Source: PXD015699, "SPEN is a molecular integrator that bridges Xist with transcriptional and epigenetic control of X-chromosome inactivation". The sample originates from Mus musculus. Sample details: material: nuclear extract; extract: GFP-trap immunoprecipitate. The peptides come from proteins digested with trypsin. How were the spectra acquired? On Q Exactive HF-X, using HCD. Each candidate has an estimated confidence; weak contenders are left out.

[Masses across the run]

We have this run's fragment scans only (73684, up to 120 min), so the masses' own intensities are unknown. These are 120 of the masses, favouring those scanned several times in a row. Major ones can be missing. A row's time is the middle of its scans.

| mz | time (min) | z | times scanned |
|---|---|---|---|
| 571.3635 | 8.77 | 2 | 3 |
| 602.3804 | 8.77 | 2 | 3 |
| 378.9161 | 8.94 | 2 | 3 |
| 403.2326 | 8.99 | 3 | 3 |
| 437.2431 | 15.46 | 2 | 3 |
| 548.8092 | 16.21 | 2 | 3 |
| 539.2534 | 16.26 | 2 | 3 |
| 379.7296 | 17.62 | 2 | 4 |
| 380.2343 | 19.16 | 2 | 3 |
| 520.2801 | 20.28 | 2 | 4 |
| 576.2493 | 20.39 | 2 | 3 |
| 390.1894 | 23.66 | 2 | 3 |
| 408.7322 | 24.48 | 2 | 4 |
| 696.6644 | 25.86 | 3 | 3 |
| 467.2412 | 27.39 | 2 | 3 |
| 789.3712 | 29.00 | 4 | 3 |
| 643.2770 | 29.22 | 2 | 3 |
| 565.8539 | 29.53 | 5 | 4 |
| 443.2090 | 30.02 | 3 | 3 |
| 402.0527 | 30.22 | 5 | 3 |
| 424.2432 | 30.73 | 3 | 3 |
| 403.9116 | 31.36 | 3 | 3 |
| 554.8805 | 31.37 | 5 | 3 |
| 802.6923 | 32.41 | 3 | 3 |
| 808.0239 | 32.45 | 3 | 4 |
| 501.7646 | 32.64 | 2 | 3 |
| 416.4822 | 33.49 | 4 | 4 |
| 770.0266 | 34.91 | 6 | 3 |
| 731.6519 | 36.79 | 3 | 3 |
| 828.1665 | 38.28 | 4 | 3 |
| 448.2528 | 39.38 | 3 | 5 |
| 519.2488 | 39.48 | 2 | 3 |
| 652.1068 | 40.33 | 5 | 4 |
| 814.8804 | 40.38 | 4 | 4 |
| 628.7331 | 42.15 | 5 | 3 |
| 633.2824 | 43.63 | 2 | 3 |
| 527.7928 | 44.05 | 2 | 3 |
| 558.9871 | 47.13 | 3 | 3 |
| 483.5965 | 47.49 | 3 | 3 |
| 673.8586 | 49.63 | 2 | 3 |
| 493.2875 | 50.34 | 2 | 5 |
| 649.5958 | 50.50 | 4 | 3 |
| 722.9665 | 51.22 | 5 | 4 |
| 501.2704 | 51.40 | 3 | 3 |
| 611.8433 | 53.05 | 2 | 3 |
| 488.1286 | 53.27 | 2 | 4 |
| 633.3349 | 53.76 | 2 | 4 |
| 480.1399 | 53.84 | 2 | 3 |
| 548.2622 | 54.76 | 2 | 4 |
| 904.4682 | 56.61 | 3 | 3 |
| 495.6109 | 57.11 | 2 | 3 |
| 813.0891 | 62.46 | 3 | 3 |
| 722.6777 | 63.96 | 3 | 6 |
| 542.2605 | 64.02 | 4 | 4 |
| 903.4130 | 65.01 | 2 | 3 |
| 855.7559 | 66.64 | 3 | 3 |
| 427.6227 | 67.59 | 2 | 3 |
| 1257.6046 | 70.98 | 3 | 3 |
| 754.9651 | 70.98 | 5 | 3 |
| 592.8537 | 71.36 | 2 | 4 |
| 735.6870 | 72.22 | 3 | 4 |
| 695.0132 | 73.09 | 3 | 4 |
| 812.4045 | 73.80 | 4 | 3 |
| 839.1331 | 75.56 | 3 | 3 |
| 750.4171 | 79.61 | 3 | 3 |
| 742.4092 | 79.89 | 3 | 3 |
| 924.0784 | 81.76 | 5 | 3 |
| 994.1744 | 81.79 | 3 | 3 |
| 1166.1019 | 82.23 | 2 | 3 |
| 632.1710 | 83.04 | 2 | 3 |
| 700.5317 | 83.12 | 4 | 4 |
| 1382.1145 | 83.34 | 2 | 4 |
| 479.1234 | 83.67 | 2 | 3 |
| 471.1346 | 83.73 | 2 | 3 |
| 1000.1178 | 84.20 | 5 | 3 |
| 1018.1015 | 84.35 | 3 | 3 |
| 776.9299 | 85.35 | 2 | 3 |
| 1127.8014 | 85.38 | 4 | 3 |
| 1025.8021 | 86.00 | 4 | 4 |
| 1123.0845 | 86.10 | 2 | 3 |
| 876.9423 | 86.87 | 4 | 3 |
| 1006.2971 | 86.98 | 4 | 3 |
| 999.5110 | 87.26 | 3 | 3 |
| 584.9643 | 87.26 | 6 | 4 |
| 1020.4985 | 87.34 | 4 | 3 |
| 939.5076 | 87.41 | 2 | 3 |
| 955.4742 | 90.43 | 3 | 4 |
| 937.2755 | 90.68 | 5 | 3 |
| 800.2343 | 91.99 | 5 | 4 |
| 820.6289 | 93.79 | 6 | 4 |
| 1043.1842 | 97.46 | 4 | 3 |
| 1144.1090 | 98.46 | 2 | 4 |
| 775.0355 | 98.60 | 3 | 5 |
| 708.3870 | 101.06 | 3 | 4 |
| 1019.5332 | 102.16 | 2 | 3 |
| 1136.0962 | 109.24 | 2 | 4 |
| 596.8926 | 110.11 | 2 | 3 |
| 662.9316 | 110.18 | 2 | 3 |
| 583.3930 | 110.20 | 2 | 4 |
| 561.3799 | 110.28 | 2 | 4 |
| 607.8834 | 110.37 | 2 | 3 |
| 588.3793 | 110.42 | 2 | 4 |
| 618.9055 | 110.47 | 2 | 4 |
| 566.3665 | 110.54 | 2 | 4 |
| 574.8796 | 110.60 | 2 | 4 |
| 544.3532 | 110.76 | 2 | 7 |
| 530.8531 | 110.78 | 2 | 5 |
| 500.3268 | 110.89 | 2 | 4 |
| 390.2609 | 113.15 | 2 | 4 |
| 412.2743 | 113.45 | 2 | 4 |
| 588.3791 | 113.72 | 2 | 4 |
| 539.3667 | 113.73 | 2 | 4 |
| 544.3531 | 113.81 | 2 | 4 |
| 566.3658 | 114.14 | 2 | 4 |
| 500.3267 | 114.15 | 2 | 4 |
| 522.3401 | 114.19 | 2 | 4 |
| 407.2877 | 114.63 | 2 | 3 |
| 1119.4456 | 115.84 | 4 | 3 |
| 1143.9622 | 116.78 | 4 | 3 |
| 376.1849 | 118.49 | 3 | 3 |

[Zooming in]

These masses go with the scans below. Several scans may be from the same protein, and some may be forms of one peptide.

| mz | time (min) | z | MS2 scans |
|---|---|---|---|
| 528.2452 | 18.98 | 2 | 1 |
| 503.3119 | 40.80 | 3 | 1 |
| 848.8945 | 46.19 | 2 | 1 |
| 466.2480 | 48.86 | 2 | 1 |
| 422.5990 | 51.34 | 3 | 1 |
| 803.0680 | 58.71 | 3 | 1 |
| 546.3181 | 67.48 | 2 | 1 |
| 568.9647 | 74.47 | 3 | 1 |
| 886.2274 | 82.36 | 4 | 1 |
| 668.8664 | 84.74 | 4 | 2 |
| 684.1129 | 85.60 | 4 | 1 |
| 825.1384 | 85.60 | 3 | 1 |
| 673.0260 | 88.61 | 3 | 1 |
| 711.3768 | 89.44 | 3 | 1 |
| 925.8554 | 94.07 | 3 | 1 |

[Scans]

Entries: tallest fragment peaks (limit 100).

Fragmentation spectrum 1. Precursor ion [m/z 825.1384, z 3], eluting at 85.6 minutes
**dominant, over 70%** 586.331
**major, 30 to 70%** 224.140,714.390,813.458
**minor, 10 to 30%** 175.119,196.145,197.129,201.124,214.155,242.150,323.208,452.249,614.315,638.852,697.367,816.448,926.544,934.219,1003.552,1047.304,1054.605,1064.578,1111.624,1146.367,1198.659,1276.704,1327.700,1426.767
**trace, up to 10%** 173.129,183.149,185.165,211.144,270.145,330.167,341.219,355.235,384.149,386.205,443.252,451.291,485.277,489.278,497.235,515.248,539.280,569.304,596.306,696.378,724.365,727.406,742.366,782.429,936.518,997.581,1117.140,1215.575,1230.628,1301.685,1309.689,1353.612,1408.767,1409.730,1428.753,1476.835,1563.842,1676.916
Fragment ions: y11 (1276.70), y11++ (638.85), y13 +SL (1476.84), y14 +S (1563.84), y14++ (782.43), y15 +I (1676.92), y18++ +SEI (1003.55), b2 +QI (242.15), b3 +I (355.24), b9 (997.58), b2-H2O (224.14), b4-NH3 (451.29), a2 (214.16)
Proposed peptides:
* QIIISEIISSLPSIVNDKYGRK | strong
Source protein: Pumilio homolog 3 (Pum3, Q8BKS9)

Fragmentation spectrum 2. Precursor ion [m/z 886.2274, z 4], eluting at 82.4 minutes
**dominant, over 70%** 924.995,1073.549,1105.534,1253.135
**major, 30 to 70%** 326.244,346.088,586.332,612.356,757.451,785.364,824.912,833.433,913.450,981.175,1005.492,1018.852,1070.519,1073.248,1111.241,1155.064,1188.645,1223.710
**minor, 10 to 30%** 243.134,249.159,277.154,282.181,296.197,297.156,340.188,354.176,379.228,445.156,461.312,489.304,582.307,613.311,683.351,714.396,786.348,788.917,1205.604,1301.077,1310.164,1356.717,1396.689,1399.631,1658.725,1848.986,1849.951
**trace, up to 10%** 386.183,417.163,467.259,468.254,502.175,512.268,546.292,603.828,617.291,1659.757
Fragment ions: y6 (613.31), y9 +KGD (913.45), y17 (1848.99), y17++ (925.00), b3 +VLL (326.24), b4 +Y (489.30), b10 (1188.65), y3-NH3 (354.18), b14-H2O++ (788.92), a4 (461.31), int(PEL) (340.19)
Proposed peptides:
* VLLYLMSPRDPAHTVPELIELLQKGDGNAHSK | strong
Source protein: Pumilio homolog 3 (Pum3, Q8BKS9)

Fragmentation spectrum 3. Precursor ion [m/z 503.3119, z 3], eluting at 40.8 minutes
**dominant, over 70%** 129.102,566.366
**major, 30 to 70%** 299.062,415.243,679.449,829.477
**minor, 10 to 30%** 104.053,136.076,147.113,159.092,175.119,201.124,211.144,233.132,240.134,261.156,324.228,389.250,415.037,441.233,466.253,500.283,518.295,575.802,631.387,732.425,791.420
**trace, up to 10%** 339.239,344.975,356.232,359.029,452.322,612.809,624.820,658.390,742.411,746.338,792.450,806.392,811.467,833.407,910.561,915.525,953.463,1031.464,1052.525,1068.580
Fragment ions: y1 +K (147.11), y2 +N (261.16), y3 +K (389.25), y4 +E (518.30), y6 +TL (732.43), y7 +P (829.48), y7++ (415.24), b4 (356.23), b6 +PL (566.37), b7 +I (679.45), y1-H2O (129.10), y4-H2O (500.28), y7-H2O (811.47), int(PL) (211.14), int(PLI) (324.23), int(LKP) (339.24), int(PTLE) (441.23), int(LKPL) (452.32)
Proposed peptides:
* GGLKPLIPTLEKNK | very strong
Source protein: Pumilio homolog 3 (Pum3, Q8BKS9)

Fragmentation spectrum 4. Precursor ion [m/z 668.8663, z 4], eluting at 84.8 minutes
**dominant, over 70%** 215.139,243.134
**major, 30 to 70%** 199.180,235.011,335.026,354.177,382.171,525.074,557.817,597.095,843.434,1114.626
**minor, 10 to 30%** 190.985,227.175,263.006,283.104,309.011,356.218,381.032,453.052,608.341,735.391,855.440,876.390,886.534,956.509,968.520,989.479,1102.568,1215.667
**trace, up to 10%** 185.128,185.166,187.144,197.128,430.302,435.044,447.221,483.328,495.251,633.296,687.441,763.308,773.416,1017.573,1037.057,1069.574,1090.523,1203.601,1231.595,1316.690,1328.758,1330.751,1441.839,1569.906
Fragment ions: y4 (430.30), y6 +KE (687.44), y8 +AQ (886.53), y9 +M (1017.57), y10 +P (1114.63), y10++ (557.82), y11 +T (1215.67), y11++ (608.34), y12 +L (1328.76), y13 +I (1441.84), y14 +Q (1569.91), y18++ (1037.06), y19++ +M (1102.57), y19+++ (735.39), b2 +LE (243.13), b3 +L (356.22), b10 (1231.60), a2 (215.14), a10 (1203.60), int(LI-CO) (199.18), int(LI) (227.18), int(KQIL) (483.33)
Proposed peptides:
* LELIMDEMKQILTPMAQKEAVIK | very strong
Source protein: Pumilio homolog 3 (Pum3, Q8BKS9)

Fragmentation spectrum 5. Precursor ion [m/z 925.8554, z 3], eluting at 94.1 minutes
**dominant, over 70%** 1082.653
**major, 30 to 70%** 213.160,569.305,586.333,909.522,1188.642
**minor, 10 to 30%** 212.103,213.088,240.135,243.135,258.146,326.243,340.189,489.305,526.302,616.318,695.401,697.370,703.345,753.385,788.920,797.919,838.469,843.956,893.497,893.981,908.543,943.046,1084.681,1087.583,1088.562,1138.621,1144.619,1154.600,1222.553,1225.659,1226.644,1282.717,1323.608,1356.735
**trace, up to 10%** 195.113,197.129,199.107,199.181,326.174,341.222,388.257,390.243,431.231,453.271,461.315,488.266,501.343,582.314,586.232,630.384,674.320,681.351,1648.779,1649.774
Against scan 2, this peptide measures about 766.34 Da lighter. Shared peaks include that scan's b3, b4 and b10. Moved by the same mass: that scan's y17 to 1082.65 (y9 here).
Fragment ions: y3 +LQK (388.26), y4 +L (501.34), y5 +E (630.38), y9 (1082.65), y19++ (1087.58), y21++ +YL (1225.66), b2 +VL (213.16), b3 +L (326.24), b4 +Y (489.31), b10 (1188.64), b12 +PA (1356.74), b14++ +HT (797.92), y2-NH3 (258.15), b14-H2O++ (788.92), b15-H2O++ (838.47), a4 (461.32), int(PEL) (340.19), int(PELI) (453.27), int(PELIE) (582.31), int(PELIEL) (695.40)
Proposed peptides:
* VLLYLMSPRDPAHTVPELIELLQK | strong
Source protein: Pumilio homolog 3 (Pum3, Q8BKS9)

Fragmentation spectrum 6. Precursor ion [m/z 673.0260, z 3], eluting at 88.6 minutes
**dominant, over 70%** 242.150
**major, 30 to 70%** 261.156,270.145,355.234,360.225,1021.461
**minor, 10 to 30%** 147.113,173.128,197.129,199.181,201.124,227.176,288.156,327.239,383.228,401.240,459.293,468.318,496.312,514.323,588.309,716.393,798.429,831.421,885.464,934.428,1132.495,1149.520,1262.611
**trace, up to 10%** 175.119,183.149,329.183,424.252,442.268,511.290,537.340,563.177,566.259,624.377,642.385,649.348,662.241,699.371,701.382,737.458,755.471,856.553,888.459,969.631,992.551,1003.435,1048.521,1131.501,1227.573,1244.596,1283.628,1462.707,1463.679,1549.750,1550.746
Fragment ions: y1 +K (147.11), y2 +N (261.16), y3 +V (360.23), y4 +V (459.29), y6 +QE (716.39), y7 +D (831.42), y8 +C (934.43), y9 +S (1021.46), y10 +Q (1149.52), y11 +L (1262.61), y14 +SSL (1549.75), y16++ +IL (888.46), b3 +GAI (242.15), b4 +I (355.23), b5 +L (468.32), b7 +SS (642.39), b8 +L (755.47), y4-NH3 (442.27), y6-NH3 (699.37), y10-H2O (1131.50), y10-NH3 (1132.50), y10-H2O++ (566.26), y11-H2O (1244.60), b6-H2O (537.34), b7-H2O (624.38), b8-H2O (737.46), a4 (327.24), int(LS-CO) (173.13), int(II-CO) (199.18), int(LS) (201.12), int(II) (227.18), int(LSS-H2O) (270.15), int(LSS) (288.16), int(LQS) (329.18), int(ILSS) (401.24), y14 isotope (1550.75)
Proposed peptides:
* GAIILSSLLQSCDQEVVNK | very strong
Source protein: Pumilio homolog 3 (Pum3, Q8BKS9)
Probably co-isolated: TEFNLMYAYSPLNAMPR (3+), giving y1 (175.12), y6 (701.38), y7 (798.43), y8 (885.46), y9 (1048.52)

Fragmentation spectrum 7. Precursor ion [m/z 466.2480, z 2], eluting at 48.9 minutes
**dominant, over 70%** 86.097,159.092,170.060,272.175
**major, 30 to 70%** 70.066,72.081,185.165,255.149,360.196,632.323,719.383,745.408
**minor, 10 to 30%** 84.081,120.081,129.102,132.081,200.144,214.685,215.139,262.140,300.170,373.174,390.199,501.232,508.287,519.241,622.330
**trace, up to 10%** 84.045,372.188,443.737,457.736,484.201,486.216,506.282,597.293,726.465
Fragment ions: y2 +DK (262.14), y3 +Q (390.20), y4 +E (519.24), y5 +L (632.32), y6 +L (745.41), b2 +WL (300.17), y1-H2O (129.10), y3-H2O (372.19), y3-NH3 (373.17), y4-H2O (501.23), a2 (272.18), p-NH3++ (457.74), int(LEQD) (486.22), Imm-E-H2O (84.05), Imm-K-NH3 (84.08), Imm-L/I (86.10), Imm-W (159.09)
Proposed peptides:
* WLLEQDK | very strong
Source protein: Pumilio homolog 3 (Pum3, Q8BKS9)

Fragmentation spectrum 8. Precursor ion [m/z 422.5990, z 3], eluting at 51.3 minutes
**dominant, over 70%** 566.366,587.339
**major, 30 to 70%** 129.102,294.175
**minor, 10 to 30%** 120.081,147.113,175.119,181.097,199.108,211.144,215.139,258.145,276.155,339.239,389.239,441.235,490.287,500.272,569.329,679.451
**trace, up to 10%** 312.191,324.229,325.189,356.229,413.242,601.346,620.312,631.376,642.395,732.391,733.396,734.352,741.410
Relative to scan 3, the neutral mass is about 242.14 Da lighter. Recurring here: that scan's b4, b6, b7 and y1. Shifted by that mass, divided by the ion's charge: that scan's y4 to 276.16 (y2 here), y6 to 490.29 (y4 here), y7 to 587.34 (y5 here), y7++ to 294.18 (y5++ here).
Fragment ions: y1 +K (147.11), y2 +E (276.16), y3 +L (389.24), y4 +T (490.29), y5 +P (587.34), y5++ (294.18), b4 (356.23), b6 +PL (566.37), b7 +I (679.45), y1-H2O (129.10), y2-H2O (258.15), y5-H2O (569.33), int(PT-H2O) (181.10), int(PT) (199.11), int(PL) (211.14), int(TL) (215.14), int(IPT) (312.19), int(PLI) (324.23), int(LKP) (339.24), int(PTLE) (441.24)
Proposed peptides:
* GGLKPLIPTLEK | very strong
Source protein: Pumilio homolog 3 (Pum3, Q8BKS9)

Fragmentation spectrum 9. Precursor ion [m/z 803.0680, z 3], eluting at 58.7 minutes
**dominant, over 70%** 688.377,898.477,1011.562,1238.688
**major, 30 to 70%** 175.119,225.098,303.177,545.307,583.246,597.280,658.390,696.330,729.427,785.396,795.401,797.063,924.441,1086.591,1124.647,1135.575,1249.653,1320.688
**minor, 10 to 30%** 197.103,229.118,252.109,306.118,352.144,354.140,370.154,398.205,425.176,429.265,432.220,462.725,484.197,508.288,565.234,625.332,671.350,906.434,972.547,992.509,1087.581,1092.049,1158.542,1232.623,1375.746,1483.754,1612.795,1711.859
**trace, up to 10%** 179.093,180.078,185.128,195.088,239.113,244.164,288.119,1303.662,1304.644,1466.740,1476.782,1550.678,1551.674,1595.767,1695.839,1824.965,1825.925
Fragment ions: y1 +R (175.12), y2 +Q (303.18), y3 +E (432.22), y4 +L (545.31), y5 +I (658.39), y6 +A (729.43), y7++ +K (429.27), y8 +D (972.55), y9 +N (1086.59), y10 +Y (1249.65), y10++ (625.33), y11 +A (1320.69), y12 +Y (1483.75), y13 +E (1612.80), y14 +V (1711.86), y15 +I (1824.97), y19++ (1092.05), y20++ +S (1135.58), b2 +HS (225.10), b3 +E (354.14), b4 +A (425.18), b6 +SA (583.25), b7 +I (696.33), b8 +V (795.40), b8++ (398.21), b9 +E (924.44), b9++ (462.73), b11 +YA (1158.54), b14 +YND (1550.68), y10-NH3 (1232.62), y11-NH3 (1303.66), y12-NH3 (1466.74), y13-NH3 (1595.77), b6-H2O (565.23), b9-H2O (906.43), a2 (197.10), p-H2O+++ (797.06), int(AI) (185.13), int(VE) (229.12), int(SEA) (288.12), b14 isotope (1551.67)
Proposed peptides:
* HSEASAIVEYAYNDKAILEQR | very strong
Source protein: Pumilio homolog 3 (Pum3, Q8BKS9)

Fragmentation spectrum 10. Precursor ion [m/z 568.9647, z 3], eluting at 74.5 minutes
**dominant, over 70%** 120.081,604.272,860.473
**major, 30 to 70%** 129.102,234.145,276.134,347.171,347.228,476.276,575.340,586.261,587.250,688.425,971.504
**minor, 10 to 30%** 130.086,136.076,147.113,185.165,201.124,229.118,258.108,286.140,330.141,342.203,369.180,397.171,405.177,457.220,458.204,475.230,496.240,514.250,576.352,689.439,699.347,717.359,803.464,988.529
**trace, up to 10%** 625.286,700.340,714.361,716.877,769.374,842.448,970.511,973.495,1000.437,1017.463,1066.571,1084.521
Fragment ions: y1 +K (147.11), y2 +S (234.15), y3 +L (347.23), y4 +E (476.28), y5 +V (575.34), y6 +L (688.43), y8 +GD (860.47), y9 +Q (988.53), b3 +QAF (347.17), b4 +Q (475.23), b5 +E (604.27), b6 +L (717.36), b9 +QGD (1017.46), y1-H2O (129.10), y1-NH3 (130.09), y9-H2O (970.51), y9-NH3 (971.50), b3-NH3 (330.14), b4-H2O (457.22), b4-NH3 (458.20), b5-H2O (586.26), b5-NH3 (587.25), b6-H2O (699.35), b9-NH3 (1000.44), int(LS) (201.12), int(DL) (229.12), int(QE) (258.11), int(FQ) (276.13), int(GDL) (286.14), int(LVE) (342.20), int(FQE) (405.18), Imm-F (120.08)
Proposed peptides:
* QAFQELQGDLVELSK | very strong
Source protein: Pumilio homolog 3 (Pum3, Q8BKS9)

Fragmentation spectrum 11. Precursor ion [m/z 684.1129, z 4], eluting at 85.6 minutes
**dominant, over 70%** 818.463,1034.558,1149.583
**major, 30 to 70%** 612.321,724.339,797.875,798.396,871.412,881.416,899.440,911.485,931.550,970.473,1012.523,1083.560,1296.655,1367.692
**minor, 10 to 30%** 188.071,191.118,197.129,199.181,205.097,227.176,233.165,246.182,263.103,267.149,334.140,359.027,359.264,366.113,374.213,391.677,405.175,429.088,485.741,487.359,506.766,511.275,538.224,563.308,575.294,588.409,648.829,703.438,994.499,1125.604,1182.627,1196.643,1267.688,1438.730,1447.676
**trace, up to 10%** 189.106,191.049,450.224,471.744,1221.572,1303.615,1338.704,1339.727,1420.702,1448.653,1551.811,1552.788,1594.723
Fragment ions: y2 +VK (246.18), y3 +L (359.26), y4 +K (487.36), y5 +T (588.41), y6 +D (703.44), y7 +D (818.46), y8 +I (931.55), y9 +C (1034.56), y10 +D (1149.58), y10++ (575.29), y11 +F (1296.66), y11++ (648.83), y12 +A (1367.69), y13 +A (1438.73), y14 +L (1551.81), y21++ (1196.64), b9 (970.47), b9++ (485.74), b11 +VL (1182.63), y13-H2O (1420.70), b3-H2O (267.15), int(LL-CO) (199.18), int(LL) (227.18), int(FD) (263.10), int(AFD) (334.14), int(FDC) (366.11), int(AAFD) (405.18)
Proposed peptides:
* VANGQYSHLVLLAAFDCIDDTKLVK | very strong
Source protein: Pumilio homolog 3 (Pum3, Q8BKS9)

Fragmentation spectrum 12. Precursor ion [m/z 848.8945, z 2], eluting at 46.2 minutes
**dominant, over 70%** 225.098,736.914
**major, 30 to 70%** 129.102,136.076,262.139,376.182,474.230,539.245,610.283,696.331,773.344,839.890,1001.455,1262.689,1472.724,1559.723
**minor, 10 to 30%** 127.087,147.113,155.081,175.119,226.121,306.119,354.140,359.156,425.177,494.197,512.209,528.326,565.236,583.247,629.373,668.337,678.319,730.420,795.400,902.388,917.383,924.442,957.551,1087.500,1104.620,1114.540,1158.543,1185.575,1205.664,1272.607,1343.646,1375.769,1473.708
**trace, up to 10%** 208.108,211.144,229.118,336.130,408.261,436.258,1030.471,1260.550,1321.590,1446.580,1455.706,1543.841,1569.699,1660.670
Compared with scan 9, this peptide measures about 710.41 Da lighter. Recurring here: that scan's b2, b3, b4, b6, b7, b8, b9 and b11. Moved by the same mass: that scan's y8 to 262.14 (y2 here), y9 to 376.18 (y3 here), y10 to 539.25 (y4 here), y11 to 610.28 (y5 here), y12 to 773.34 (y6 here).
Fragment ions: y1 +K (147.11), y2 +D (262.14), y3 +N (376.18), y4 +Y (539.25), y5 +A (610.28), y6 +Y (773.34), y7 +E (902.39), y8 +V (1001.46), y9 +I (1114.54), y10 +A (1185.58), y11 +S (1272.61), y12 +A (1343.65), y14 +SE (1559.72), b2 +HS (225.10), b3 +E (354.14), b4 +A (425.18), b5 +S (512.21), b6 +A (583.25), b7 +I (696.33), b8 +V (795.40), b9 +E (924.44), b10 +Y (1087.50), b11 +A (1158.54), y1-H2O (129.10), y3-NH3 (359.16), b3-H2O (336.13), b5-H2O (494.20), b6-H2O (565.24), b7-H2O (678.32), a7 (668.34), p-H2O++ (839.89), int(VE) (229.12), Imm-Y (136.08)
Proposed peptides:
* HSEASAIVEYAYNDK | very strong
Source protein: Pumilio homolog 3 (Pum3, Q8BKS9)
Probably co-isolated: GPAPLGTFQVTTPQRK (2+), giving b2 (155.08), b5 (436.26), y4 (528.33), y5 (629.37), y6 (730.42), y8 (957.55), y9 (1104.62), y10 (1205.66), y11 (1262.69), y12 (1375.77)

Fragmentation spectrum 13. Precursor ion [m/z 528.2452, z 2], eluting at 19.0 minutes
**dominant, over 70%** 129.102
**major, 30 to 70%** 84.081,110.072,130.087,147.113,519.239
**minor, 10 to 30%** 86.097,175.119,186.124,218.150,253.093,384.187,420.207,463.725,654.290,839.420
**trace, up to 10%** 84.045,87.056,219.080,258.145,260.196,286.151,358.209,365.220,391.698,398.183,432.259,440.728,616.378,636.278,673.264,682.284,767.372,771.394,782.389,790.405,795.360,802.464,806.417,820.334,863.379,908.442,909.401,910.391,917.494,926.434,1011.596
Fragment ions: y1 +K (147.11), y2 +A (218.15), y3 +F (365.22), y6 +EGC (654.29), y7 +K (782.39), y7++ (391.70), y8 +G (839.42), y8++ (420.21), y9 +S (926.43), y9++ (463.73), y1-H2O (129.10), y1-NH3 (130.09), y6-H2O (636.28), y9-H2O (908.44), b4-H2O (384.19), b7-H2O (673.26), b8-H2O (820.33), p-H2O++ (519.24), int(GK) (186.12), int(KE) (258.15), Imm-E-H2O (84.05), Imm-K-NH3 (84.08)
Proposed peptides:
* ESGKEGCFAK | very strong
Source protein: Pumilio homolog 3 (Pum3, Q8BKS9)

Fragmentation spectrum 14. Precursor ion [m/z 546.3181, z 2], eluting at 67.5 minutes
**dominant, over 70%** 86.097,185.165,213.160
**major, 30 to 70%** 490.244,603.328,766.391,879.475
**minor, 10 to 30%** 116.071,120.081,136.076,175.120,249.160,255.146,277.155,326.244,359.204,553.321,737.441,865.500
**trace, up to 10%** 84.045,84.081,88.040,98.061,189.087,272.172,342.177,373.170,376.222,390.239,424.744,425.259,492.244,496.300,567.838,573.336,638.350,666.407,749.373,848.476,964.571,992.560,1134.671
Fragment ions: y1 +R (175.12), y2 +P (272.17), y3 +S (359.20), y4 +M (490.24), y5 +L (603.33), y6 +Y (766.39), y7 +L (879.48), y8 +L (992.56), b2 +VL (213.16), b3 +L (326.24), y2-NH3 (255.15), y3-NH3 (342.18), a2 (185.17), int(LY-CO) (249.16), int(LY) (277.16), int(LLY) (390.24), Imm-L/I (86.10), Imm-Y (136.08)
Proposed peptides:
* VLLYLMSPR | very strong
Source protein: Pumilio homolog 3 (Pum3, Q8BKS9)
Probably co-isolated: STTTIGLVQALGAHLR (3+), giving b2 (189.09), y3 (425.26), y4 (496.30), y5 (553.32), y6 (666.41), y7 (737.44), y8 (865.50), y9 (964.57), y11 (1134.67)

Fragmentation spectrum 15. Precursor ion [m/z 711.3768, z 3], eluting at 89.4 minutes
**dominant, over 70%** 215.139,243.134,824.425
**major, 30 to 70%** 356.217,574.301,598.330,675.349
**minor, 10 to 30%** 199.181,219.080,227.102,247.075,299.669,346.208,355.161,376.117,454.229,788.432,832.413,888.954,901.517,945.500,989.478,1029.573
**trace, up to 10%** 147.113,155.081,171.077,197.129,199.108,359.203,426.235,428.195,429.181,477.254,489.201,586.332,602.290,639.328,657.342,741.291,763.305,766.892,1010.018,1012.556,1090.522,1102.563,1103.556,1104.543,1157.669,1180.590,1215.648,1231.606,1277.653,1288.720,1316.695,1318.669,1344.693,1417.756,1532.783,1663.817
Compared with scan 4, the neutral mass is about 540.33 Da lighter. Shared peaks include scan 4's b2, b3 and b10. Shifted by that mass: scan 4's y6 to 147.11 (y1 here), y8 to 346.21 (y3 here), y10 to 574.30 (y5 here), y11 to 675.35 (y6 here), y12 to 788.43 (y7 here).
Fragment ions: y1 +K (147.11), y3 +AQ (346.21), y5 +PM (574.30), y6 +T (675.35), y7 +L (788.43), y8 +I (901.52), y9 +Q (1029.57), y10 +K (1157.67), y11 +M (1288.72), y12 +E (1417.76), y13 +D (1532.78), y13++ (766.89), y14 +M (1663.82), y14++ (832.41), y15++ +I (888.95), y16++ +L (945.50), y17++ +E (1010.02), b2 +LE (243.13), b3 +L (356.22), b9 (1103.56), b10 +Q (1231.61), b11 +I (1344.69), y6-H2O (657.34), y9-NH3 (1012.56), a2 (215.14), a11 (1316.70), int(TP) (199.11), int(MDE) (376.12), int(PMAQ) (428.20), int(IMDE) (489.20)
Proposed peptides:
* LELIMDEMKQILTPMAQK | very strong
Source protein: Pumilio homolog 3 (Pum3, Q8BKS9)
Probably co-isolated: DMISMYLPGAEVPEPAAPSR (3+), giving b2 (247.08), y3 (359.20), y6 (598.33), b6 (741.29), y8 (824.43), y12 (1180.59), y13 (1277.65)

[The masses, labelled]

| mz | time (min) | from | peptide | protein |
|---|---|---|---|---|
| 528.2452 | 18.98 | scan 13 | ESGKEGCFAK | Pum3 |
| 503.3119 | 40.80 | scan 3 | GGLKPLIPTLEKNK | Pum3 |
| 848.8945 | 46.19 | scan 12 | HSEASAIVEYAYNDK | Pum3 |
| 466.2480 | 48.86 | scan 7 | WLLEQDK | Pum3 |
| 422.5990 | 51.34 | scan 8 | GGLKPLIPTLEK | Pum3 |
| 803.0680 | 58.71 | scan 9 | HSEASAIVEYAYNDKAILEQR | Pum3 |
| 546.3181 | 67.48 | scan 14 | VLLYLMSPR | Pum3 |
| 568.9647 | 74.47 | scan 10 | QAFQELQGDLVELSK | Pum3 |
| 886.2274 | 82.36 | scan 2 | VLLYLMSPRDPAHTVPELIELLQKGDGNAHSK | Pum3 |
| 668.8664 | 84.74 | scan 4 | LELIMDEMKQILTPMAQKEAVIK | Pum3 |
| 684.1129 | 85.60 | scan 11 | VANGQYSHLVLLAAFDCIDDTKLVK | Pum3 |
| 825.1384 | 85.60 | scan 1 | QIIISEIISSLPSIVNDKYGRK | Pum3 |
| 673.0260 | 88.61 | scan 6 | GAIILSSLLQSCDQEVVNK | Pum3 |
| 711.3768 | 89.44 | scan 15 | LELIMDEMKQILTPMAQK | Pum3 |
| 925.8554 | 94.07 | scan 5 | VLLYLMSPRDPAHTVPELIELLQK | Pum3 |

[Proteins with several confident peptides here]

- Scans 1, 2, 3, 4, 5, 6, 7, 8, 9, 10, 11, 12, 13, 14 and 15: 15 peptides of Pumilio homolog 3 (Pum3, Q8BKS9). These scans cover residues 196-210, 247-267, 301-323, 393-471, 559-565, 569-578, 598-616 and 619-632 of its 647 residues.